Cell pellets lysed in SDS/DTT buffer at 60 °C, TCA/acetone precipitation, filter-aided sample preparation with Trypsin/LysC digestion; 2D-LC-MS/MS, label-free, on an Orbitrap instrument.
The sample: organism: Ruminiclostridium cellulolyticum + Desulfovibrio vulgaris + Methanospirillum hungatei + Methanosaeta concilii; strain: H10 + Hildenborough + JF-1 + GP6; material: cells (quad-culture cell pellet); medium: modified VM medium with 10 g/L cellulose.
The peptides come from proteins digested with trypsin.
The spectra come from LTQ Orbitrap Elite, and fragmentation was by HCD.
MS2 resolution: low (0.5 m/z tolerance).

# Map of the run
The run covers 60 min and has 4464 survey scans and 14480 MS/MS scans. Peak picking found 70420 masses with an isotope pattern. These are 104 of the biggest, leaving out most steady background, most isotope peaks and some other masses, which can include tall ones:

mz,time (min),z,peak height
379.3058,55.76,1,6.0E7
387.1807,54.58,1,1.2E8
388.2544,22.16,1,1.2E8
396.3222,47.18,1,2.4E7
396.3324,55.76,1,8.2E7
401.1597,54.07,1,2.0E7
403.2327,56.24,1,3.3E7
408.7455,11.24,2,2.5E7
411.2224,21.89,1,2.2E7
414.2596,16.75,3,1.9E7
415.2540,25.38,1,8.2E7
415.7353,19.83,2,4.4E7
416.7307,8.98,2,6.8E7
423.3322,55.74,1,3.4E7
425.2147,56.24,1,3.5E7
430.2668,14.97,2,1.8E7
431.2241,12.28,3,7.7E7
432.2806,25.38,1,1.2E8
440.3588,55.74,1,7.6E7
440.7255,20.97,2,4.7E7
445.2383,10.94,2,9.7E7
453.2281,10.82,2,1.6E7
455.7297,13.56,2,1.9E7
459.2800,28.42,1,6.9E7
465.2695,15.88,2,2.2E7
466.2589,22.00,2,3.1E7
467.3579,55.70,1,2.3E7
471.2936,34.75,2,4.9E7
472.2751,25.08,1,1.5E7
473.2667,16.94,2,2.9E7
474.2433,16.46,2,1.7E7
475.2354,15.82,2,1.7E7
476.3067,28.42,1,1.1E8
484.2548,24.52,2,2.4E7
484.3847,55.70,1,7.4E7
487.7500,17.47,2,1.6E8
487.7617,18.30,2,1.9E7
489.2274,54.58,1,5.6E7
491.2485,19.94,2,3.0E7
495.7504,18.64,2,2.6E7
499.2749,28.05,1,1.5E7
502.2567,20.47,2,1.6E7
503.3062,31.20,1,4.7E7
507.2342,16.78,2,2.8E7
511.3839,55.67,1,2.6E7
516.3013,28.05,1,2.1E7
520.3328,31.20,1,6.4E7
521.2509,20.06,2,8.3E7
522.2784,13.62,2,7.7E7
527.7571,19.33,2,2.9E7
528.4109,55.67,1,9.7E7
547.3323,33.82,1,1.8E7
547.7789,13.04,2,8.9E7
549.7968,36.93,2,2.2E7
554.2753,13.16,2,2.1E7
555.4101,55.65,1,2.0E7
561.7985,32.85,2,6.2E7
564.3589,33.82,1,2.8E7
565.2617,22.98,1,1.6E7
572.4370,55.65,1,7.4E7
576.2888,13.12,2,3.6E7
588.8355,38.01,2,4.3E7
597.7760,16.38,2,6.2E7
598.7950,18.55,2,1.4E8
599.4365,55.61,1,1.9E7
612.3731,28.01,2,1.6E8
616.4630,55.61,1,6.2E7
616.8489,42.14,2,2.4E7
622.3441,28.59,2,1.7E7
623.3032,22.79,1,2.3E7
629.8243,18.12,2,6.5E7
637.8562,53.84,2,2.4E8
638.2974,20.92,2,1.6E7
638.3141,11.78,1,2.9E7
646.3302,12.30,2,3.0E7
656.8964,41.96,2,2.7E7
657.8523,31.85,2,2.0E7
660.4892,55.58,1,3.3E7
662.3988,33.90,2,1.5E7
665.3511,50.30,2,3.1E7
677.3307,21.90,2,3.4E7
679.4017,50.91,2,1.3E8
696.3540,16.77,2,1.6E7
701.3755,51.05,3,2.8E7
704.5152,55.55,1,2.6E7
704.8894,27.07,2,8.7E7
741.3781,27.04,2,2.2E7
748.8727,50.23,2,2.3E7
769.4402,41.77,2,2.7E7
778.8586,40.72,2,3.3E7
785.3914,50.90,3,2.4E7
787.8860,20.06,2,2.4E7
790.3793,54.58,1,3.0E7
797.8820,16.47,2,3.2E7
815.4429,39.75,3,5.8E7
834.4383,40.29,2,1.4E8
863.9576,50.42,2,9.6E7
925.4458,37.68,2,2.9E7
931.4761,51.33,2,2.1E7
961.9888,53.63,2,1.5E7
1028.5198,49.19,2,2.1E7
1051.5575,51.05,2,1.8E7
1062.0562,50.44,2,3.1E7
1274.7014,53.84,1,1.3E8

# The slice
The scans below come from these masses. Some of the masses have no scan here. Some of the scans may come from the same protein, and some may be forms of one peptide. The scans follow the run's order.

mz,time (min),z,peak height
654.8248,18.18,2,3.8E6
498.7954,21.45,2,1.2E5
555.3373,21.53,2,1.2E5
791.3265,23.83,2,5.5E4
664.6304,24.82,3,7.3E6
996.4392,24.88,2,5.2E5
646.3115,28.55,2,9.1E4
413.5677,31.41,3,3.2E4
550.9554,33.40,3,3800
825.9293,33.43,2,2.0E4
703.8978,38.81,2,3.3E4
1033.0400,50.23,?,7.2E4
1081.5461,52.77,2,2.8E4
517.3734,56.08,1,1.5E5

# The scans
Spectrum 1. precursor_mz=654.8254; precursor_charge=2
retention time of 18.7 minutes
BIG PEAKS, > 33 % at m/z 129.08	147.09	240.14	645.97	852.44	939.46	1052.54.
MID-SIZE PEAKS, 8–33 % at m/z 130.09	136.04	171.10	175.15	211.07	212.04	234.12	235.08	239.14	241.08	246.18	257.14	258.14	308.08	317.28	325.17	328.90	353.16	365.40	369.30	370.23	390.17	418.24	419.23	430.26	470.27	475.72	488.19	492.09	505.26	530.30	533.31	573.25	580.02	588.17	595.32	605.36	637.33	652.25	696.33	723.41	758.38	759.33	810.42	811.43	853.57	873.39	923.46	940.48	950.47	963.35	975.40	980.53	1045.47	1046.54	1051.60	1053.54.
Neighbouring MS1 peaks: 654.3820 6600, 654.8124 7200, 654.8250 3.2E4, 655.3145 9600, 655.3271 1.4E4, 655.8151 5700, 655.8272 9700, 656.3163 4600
Peptide candidates:
1) QQIENYDTAVK (prob. 99%)
From: ATP synthase subunit alpha (atpA, B8I577)
Fragment ions: {"129.08": "y1-H2O", "136.04": "immonium Y", "147.09": "y1", "239.14": "b2-H2O", "240.14": "b2-NH3", "246.18": "y2", "257.14": "b2", "317.28": "y3", "353.16": "b3-NH3", "370.23": "b3", "418.24": "y4", "470.27": "y8²⁺", "533.31": "y5", "595.32": "b5-H2O", "645.97": "p-H2O²⁺", "696.33": "y6", "758.38": "b6-H2O", "810.42": "y7", "811.43": "y7+i", "873.39": "b7-H2O", "939.46": "y8", "940.48": "y8+i", "975.40": "b8-NH3", "1045.47": "b9-H2O", "1046.54": "b9-H2O+i", "1052.54": "y9", "1053.54": "y9+i"}

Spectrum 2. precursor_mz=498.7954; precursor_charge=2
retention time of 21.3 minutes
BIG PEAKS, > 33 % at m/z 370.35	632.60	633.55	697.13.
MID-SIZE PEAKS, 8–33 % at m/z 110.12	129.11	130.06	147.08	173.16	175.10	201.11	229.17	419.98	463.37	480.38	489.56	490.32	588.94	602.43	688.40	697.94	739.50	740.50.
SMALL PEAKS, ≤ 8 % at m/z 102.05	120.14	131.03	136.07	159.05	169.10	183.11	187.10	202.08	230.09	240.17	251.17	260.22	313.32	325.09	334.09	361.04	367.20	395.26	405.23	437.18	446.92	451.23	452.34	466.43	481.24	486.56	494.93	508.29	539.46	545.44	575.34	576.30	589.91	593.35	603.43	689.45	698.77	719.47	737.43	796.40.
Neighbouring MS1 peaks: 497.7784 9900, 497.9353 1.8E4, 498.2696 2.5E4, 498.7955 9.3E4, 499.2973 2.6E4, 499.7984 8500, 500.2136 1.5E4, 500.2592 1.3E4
Peptide candidates:
1) ASVHLTQIK (prob. 99%)
From: UvrB/UvrC protein (Ccel_0325, B8I5P5)
Fragment ions: {"110.12": "immonium H", "129.11": "y1-H2O", "147.08": "y1", "159.05": "b2", "240.17": "b3-H2O", "260.22": "y2", "370.35": "y6²⁺ or y3-H2O", "395.26": "b4", "419.98": "y7²⁺", "463.37": "y8²⁺", "480.38": "a5", "508.29": "b5", "602.43": "y5", "603.43": "y5+i", "719.47": "b7-H2O", "737.43": "b7", "739.50": "y6", "740.50": "y6+i"}

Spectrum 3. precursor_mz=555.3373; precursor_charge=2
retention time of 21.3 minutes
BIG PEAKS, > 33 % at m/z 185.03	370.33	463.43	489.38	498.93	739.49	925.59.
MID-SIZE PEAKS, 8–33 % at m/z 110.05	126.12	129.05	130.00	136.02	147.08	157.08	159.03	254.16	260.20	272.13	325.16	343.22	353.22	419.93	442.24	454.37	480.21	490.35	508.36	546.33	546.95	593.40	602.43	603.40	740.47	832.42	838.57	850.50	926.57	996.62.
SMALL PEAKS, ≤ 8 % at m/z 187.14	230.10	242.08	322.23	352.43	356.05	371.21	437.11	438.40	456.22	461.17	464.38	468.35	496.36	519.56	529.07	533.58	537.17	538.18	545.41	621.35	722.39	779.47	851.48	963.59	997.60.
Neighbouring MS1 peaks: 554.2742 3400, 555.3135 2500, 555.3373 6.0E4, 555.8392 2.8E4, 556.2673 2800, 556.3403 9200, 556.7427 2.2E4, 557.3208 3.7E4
Compared with scan 2, the neutral mass is about 113.08 Da heavier. The peaks in common include that scan's y1, y2, y5, y6, y7²⁺ and y8²⁺. Shifted by that mass: scan 2's b2 to 272.13 (b3 here), b4 to 508.36 (b5 here), b5 to 621.35 (b6 here), b7 to 850.50 (b8 here).
Peptide candidates:
1) IASVHLTQIK (prob. 99%)
From: UvrB/UvrC protein (Ccel_0325, B8I5P5)
Fragment ions: {"110.05": "immonium H", "129.05": "y1-H2O", "147.08": "y1", "157.08": "a2", "185.03": "b2", "254.16": "b3-H2O", "260.20": "y2", "272.13": "b3", "343.22": "a4", "353.22": "b4-H2O", "370.33": "y6²⁺ or y3-H2O", "419.93": "y7²⁺", "463.43": "y8²⁺", "489.38": "y4", "498.93": "y9²⁺", "508.36": "b5", "546.33": "p-H2O²⁺", "593.40": "a6", "602.43": "y5", "621.35": "b6", "739.49": "y6", "740.47": "y6+i", "832.42": "b8-H2O", "838.57": "y7", "850.50": "b8", "851.48": "b8+i", "925.59": "y8", "926.57": "y8+i", "963.59": "b9", "996.62": "y9", "997.60": "y9+i"}

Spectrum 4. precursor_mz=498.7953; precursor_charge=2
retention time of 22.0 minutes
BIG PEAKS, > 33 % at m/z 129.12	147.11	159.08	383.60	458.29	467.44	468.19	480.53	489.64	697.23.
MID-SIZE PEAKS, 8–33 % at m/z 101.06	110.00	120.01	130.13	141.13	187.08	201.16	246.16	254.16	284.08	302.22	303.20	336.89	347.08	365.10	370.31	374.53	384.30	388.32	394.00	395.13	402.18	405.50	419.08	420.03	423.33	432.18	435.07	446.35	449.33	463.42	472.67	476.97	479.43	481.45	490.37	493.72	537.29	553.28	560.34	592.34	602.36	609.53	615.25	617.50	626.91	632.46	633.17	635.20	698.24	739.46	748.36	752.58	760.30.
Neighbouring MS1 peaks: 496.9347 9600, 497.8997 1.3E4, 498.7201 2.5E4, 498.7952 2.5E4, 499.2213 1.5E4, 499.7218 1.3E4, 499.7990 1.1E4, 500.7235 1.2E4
The same precursor as scan 2. Recurring here: scan 2's b2, y1, y5, y6 and y8²⁺.
Peptide candidates:
1) ASVHLTQIK (prob. 99%)
From: UvrB/UvrC protein (Ccel_0325, B8I5P5)
Fragment ions: {"110.00": "immonium H", "129.12": "y1-H2O", "141.13": "b2-H2O", "147.11": "y1", "159.08": "b2", "370.31": "y3-H2O or y6²⁺", "388.32": "y3", "463.42": "y8²⁺", "489.64": "p-H2O²⁺", "602.36": "y5", "609.53": "b6", "739.46": "y6"}

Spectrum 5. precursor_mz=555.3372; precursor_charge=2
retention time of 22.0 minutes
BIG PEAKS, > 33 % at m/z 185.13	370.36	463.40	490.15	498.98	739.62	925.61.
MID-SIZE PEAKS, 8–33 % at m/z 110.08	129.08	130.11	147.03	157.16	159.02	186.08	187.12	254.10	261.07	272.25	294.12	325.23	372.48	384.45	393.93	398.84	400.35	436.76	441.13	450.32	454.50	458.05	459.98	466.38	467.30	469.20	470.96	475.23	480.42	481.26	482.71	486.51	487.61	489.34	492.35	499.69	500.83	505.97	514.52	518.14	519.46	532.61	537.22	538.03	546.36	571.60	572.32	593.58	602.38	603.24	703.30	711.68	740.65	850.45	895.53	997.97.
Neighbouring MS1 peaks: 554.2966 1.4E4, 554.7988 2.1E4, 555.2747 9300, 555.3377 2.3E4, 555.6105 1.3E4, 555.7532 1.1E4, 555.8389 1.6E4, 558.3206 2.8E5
Same precursor as scan 3. Recurring here: scan 3's b8, y1, y4, y5, y6, y8, y8²⁺ and y9²⁺.
Peptide candidates:
1) IASVHLTQIK (prob. 99%)
From: UvrB/UvrC protein (Ccel_0325, B8I5P5)
Fragment ions: {"110.08": "immonium H", "129.08": "y1-H2O", "130.11": "y1-NH3", "147.03": "y1", "157.16": "a2", "185.13": "b2", "254.10": "b3-H2O", "272.25": "b3", "370.36": "y6²⁺", "463.40": "y8²⁺", "489.34": "y4", "498.98": "y9²⁺", "546.36": "p-H2O²⁺", "602.38": "y5", "739.62": "y6", "740.65": "y6+i", "850.45": "b8", "925.61": "y8"}

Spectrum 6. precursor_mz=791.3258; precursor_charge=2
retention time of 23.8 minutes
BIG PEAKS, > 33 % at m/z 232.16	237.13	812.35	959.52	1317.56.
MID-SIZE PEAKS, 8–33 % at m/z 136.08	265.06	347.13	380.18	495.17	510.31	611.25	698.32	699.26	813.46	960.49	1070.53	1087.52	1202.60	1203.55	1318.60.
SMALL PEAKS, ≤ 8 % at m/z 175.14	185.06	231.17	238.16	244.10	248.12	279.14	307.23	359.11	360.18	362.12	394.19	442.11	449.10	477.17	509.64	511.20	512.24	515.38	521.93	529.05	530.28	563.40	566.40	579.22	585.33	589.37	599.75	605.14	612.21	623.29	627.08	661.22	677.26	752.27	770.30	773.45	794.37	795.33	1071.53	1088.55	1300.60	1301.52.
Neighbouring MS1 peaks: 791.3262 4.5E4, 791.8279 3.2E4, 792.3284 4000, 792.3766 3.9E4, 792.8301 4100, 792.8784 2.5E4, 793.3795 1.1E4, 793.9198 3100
Peptide candidates:
1) TYDDQFNSTYDGR (prob. 99%)
From: Uncharacterized protein (Ccel_1758, B8I2W6)
Fragment ions: {"136.08": "immonium Y", "175.14": "y1", "232.16": "y2", "237.13": "a2", "248.12": "b2-NH3", "265.06": "b2", "347.13": "y3", "362.12": "b3-H2O", "380.18": "b3", "477.17": "b4-H2O", "495.17": "b4", "510.31": "y4", "511.20": "y4+i", "605.14": "b5-H2O", "611.25": "y5", "612.21": "y5+i", "623.29": "b5", "698.32": "y6", "699.26": "y6+i", "752.27": "b6-H2O", "770.30": "b6", "794.37": "y7-H2O", "795.33": "y7-NH3", "812.35": "y7", "813.46": "y7+i", "959.52": "y8", "960.49": "y8+i", "1070.53": "y9-NH3", "1071.53": "y9-NH3+i", "1087.52": "y9", "1088.55": "y9+i", "1202.60": "y10", "1203.55": "y10+i", "1300.60": "y11-NH3", "1317.56": "y11", "1318.60": "y11+i"}

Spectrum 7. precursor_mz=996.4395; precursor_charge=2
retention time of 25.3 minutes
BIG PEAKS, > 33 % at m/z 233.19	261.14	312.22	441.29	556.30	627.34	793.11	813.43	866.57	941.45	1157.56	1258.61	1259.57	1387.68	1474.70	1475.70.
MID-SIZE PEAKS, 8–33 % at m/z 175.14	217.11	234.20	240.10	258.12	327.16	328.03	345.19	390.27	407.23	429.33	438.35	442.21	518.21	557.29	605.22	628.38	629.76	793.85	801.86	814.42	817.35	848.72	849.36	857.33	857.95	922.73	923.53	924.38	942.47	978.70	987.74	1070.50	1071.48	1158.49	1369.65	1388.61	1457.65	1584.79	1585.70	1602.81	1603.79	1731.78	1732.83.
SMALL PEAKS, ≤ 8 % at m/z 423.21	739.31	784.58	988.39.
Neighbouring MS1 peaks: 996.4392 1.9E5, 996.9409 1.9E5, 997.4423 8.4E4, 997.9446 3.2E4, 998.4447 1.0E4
Peptide candidates:
1) FIEQSETSEQWADEHR (prob. 99%)
From: Rubrerythrin (Ccel_0902, B8I8P1)
Fragment ions: {"175.14": "y1", "233.19": "a2", "261.14": "b2", "312.22": "y2", "390.27": "b3", "423.21": "y3-H2O", "441.29": "y3", "442.21": "y3+i", "518.21": "b4", "556.30": "y4", "557.29": "y4+i", "605.22": "b5", "627.34": "y5", "628.38": "y5+i", "629.76": "y10²⁺", "801.86": "y13²⁺", "813.43": "y6", "814.42": "y6+i", "817.35": "b7-H2O", "866.57": "y14²⁺", "941.45": "y7", "942.47": "y7+i", "987.74": "p-H2O²⁺", "988.39": "p-NH3²⁺", "1070.50": "y8", "1071.48": "y8+i", "1157.56": "y9", "1158.49": "y9+i", "1258.61": "y10", "1259.57": "y10+i", "1369.65": "y11-H2O", "1387.68": "y11", "1388.61": "y11+i", "1457.65": "y12-NH3", "1474.70": "y12", "1475.70": "y12+i", "1584.79": "y13-H2O", "1602.81": "y13", "1603.79": "y13+i", "1731.78": "y14", "1732.83": "y14+i"}

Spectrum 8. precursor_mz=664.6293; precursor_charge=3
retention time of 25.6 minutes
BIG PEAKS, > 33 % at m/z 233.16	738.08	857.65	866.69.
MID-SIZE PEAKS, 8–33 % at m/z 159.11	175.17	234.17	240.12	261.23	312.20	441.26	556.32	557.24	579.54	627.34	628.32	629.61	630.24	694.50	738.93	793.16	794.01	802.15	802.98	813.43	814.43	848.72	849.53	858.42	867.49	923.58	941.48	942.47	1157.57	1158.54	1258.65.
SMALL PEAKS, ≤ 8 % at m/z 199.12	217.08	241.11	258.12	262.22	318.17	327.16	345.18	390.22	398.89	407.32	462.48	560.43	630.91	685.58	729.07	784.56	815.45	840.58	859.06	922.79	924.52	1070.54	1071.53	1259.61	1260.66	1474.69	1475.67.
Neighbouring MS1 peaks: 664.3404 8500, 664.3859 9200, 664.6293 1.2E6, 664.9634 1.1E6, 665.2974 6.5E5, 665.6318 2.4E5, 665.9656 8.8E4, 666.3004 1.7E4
The same neutral mass as scan 7, at another charge and at about the same time. Shared peaks include scan 7's y7, y8, y9, y10, y10²⁺, y12, y13²⁺ and y14²⁺.
Peptide candidates:
1) FIEQSETSEQWADEHR (prob. 99%)
From: Rubrerythrin (Ccel_0902, B8I8P1)
Fragment ions: {"159.11": "immonium W", "175.17": "y1", "233.16": "a2", "261.23": "b2", "312.20": "y2", "390.22": "b3", "407.32": "y6²⁺", "441.26": "y3", "556.32": "y4", "579.54": "y9²⁺", "627.34": "y5", "628.32": "y5+i", "630.24": "y10²⁺", "685.58": "y11-H2O²⁺", "694.50": "y11²⁺", "729.07": "y12-H2O²⁺", "738.08": "y12²⁺", "802.15": "y13²⁺", "813.43": "y6", "814.43": "y6+i", "857.65": "y14-H2O²⁺", "866.69": "y14²⁺", "941.48": "y7", "942.47": "y7+i", "1070.54": "y8", "1071.53": "y8+i", "1157.57": "y9", "1158.54": "y9+i", "1258.65": "y10", "1259.61": "y10+i", "1474.69": "y12", "1475.67": "y12+i"}

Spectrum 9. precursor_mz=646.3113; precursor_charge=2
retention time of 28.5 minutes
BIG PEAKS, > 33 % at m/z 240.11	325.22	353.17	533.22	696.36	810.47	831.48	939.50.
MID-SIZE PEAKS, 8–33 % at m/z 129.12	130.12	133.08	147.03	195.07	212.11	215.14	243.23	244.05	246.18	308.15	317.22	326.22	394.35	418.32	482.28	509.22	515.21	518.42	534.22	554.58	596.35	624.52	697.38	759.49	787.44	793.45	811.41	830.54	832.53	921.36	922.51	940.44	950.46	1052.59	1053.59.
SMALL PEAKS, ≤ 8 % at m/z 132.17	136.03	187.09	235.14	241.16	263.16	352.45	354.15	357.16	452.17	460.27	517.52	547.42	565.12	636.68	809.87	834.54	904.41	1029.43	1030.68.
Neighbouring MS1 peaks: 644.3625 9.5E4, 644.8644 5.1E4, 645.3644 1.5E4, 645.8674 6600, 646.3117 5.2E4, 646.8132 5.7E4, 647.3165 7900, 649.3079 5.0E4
Compared with scan 1, this peptide measures about 17.03 Da lighter. The peaks in common include scan 1's y2, y3, y4, y5, y6, y7, y8 and y9. Moved by the same mass: scan 1's b2 to 240.11, b3 to 353.17.
Peptide candidates:
1) [Gln->pyro-Glu]-QQIENYDTAVK (prob. 99%)
From: ATP synthase subunit alpha (atpA, B8I577)
Fragment ions: {"129.12": "y1-H2O", "136.03": "immonium Y", "147.03": "y1", "212.11": "a2", "240.11": "b2", "246.18": "y2", "317.22": "y3", "325.22": "a3", "353.17": "b3", "354.15": "b3+i", "418.32": "y4", "482.28": "b4", "533.22": "y5", "534.22": "y5+i", "596.35": "b5", "696.36": "y6", "697.38": "y6+i", "810.47": "y7", "811.41": "y7+i", "939.50": "y8", "940.44": "y8+i", "1029.43": "b9-NH3", "1052.59": "y9", "1053.59": "y9+i"}

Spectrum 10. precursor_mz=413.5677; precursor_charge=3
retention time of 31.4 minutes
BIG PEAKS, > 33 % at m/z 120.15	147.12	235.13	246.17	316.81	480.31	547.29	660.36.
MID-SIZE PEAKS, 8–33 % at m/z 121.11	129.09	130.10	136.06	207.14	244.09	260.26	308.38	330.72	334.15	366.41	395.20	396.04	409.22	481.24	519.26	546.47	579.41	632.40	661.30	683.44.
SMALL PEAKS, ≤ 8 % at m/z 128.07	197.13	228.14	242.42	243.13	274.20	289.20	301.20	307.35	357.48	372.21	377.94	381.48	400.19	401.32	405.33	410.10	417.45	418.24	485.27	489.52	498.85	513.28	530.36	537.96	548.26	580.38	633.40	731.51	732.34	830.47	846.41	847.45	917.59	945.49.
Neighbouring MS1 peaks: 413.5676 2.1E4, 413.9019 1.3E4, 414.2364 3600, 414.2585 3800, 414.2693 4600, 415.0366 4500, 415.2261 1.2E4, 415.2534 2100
Peptide candidates:
1) FNRELVAYVK (prob. 99%)
From: ATP synthase subunit alpha (atpA, B8I577)
Fragment ions: {"120.15": "immonium F", "129.09": "y1-H2O", "136.06": "immonium Y", "147.12": "y1", "228.14": "y2-H2O", "244.09": "b2-H2O", "246.17": "y2", "274.20": "b4²⁺", "330.72": "b5²⁺", "400.19": "b3-H2O", "409.22": "y3", "410.10": "y3+i", "418.24": "b3", "480.31": "y4", "481.24": "y4+i", "489.52": "y8²⁺", "519.26": "a4", "546.47": "y9²⁺", "547.29": "b4", "548.26": "b4+i", "579.41": "y5", "580.38": "y5+i", "660.36": "b5", "661.30": "b5+i", "830.47": "b7"}

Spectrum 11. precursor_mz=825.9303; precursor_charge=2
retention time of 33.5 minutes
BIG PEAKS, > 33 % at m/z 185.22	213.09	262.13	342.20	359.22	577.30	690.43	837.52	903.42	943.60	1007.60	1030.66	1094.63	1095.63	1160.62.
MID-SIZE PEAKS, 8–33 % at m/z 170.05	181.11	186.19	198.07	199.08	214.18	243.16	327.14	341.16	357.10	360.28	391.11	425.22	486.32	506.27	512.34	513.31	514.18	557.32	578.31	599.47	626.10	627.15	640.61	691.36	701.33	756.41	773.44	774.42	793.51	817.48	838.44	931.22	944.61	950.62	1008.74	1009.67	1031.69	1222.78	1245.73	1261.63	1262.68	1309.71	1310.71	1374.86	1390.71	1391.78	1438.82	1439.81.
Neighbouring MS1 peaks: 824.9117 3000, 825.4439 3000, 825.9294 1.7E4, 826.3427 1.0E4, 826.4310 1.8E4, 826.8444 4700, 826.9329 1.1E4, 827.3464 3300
Peptide candidates:
1) VIESQSGLFIAM[Oxidation]PSR (prob. 99%)
From: Putative septation protein SpoVG (spoVG, B8I060)
Fragment ions: {"185.22": "a2", "213.09": "b2", "262.13": "y2", "341.16": "y3-H2O", "342.20": "b3", "359.22": "y3", "360.28": "y3+i", "506.27": "y4", "557.32": "b5", "577.30": "y5", "578.31": "y5+i", "690.43": "y6", "691.36": "y6+i", "701.33": "b7", "837.52": "y7", "838.44": "y7+i", "943.60": "b9-H2O", "944.61": "b9-H2O+i", "950.62": "y8", "1007.60": "y9", "1008.74": "y9+i", "1094.63": "y10", "1095.63": "y10+i", "1222.78": "y11", "1309.71": "y12", "1310.71": "y12+i", "1438.82": "y13", "1439.81": "y13+i"}

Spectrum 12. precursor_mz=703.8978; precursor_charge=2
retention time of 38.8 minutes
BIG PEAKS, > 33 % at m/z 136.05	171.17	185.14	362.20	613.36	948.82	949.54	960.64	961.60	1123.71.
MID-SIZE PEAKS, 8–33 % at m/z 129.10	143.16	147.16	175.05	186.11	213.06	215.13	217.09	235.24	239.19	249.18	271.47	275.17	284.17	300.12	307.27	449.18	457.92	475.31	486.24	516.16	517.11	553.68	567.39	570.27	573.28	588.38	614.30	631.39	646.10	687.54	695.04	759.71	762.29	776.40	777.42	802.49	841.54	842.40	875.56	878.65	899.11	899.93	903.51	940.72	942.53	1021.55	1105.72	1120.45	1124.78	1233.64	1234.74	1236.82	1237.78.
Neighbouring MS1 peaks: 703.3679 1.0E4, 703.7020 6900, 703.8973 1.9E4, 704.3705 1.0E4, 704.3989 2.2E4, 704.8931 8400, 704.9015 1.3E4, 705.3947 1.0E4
Peptide candidates:
1) VALYGTDVLISQK (prob. 99%)
From: Formate acetyltransferase (Ccel_2224, B8I4R2)
Fragment ions: {"129.10": "y1-H2O", "136.05": "immonium Y", "143.16": "a2", "147.16": "y1", "171.17": "b2", "275.17": "y2", "284.17": "b3", "362.20": "y3", "475.31": "y4", "486.24": "b5-H2O", "588.38": "y5", "687.54": "y6", "695.04": "p-H2O²⁺", "802.49": "y7", "903.51": "y8", "942.53": "y9-H2O", "960.64": "y9", "961.60": "y9+i", "1105.72": "y10-H2O", "1123.71": "y10", "1124.78": "y10+i", "1236.82": "y11", "1237.78": "y11+i"}

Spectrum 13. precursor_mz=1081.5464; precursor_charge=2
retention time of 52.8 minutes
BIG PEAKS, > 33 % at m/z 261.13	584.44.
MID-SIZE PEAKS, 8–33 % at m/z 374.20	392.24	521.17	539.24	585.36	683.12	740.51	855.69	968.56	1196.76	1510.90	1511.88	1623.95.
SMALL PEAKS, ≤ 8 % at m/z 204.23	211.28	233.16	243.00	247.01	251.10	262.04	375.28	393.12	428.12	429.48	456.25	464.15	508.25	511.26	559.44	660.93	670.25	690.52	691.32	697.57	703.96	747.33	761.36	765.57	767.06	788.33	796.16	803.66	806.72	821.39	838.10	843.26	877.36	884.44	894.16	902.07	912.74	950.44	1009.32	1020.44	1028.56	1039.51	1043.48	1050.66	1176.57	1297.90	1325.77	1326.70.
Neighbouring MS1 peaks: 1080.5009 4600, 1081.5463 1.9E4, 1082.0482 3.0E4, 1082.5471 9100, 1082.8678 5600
Peptide candidates:
1) EMMFLGQEDILDGVPLLGGK (prob. 99%)
From: Uncharacterized protein (Ccel_1758, B8I2W6)
Fragment ions: {"204.23": "y2", "233.16": "a2", "261.13": "b2 or y3", "374.20": "b3-H2O or y4", "392.24": "b3", "393.12": "b3+i", "511.26": "a4", "521.17": "b4-H2O", "539.24": "b4", "584.44": "y6", "585.36": "y6+i", "740.51": "y8", "855.69": "y9", "968.56": "y10", "1176.57": "b10-H2O", "1196.76": "y12", "1325.77": "y13", "1510.90": "y15", "1511.88": "y15+i", "1623.95": "y16"}

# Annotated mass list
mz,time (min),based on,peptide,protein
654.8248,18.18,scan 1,QQIENYDTAVK,atpA
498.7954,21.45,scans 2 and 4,ASVHLTQIK,UvrB/UvrC protein (B8I5P5)
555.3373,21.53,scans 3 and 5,IASVHLTQIK,UvrB/UvrC protein (B8I5P5)
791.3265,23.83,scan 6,TYDDQFNSTYDGR,Uncharacterized protein (B8I2W6)
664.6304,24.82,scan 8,FIEQSETSEQWADEHR,Rubrerythrin (B8I8P1)
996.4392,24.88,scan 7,FIEQSETSEQWADEHR,Rubrerythrin (B8I8P1)
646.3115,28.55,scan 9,[Gln->pyro-Glu]-QQIENYDTAVK,atpA
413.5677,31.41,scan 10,FNRELVAYVK,atpA
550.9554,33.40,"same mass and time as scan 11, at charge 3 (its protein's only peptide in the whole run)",VIESQSGLFIAM[Oxidation]PSR,spoVG (rests on one peptide)
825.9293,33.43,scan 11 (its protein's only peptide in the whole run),VIESQSGLFIAM[Oxidation]PSR,spoVG (rests on one peptide)
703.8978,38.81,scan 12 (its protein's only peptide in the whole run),VALYGTDVLISQK,Formate acetyltransferase (B8I4R2) (rests on one peptide)
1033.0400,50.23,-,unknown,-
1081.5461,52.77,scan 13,EMMFLGQEDILDGVPLLGGK,Uncharacterized protein (B8I2W6)
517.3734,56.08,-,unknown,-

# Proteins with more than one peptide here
- Scans 1, 9 and 10: 2 peptides of ATP synthase subunit alpha (atpA, B8I577). These scans cover residues 17-27 and 460-469 of its 505 residues.
- Scans 2, 3, 4 and 5: 2 peptides of UvrB/UvrC protein (Ccel_0325, B8I5P5). These scans cover residues 10-19 of its 162 residues.
- Scans 6 and 13: 2 peptides of Uncharacterized protein (Ccel_1758, B8I2W6). These scans cover residues 76-88 and 191-210 of its 335 residues.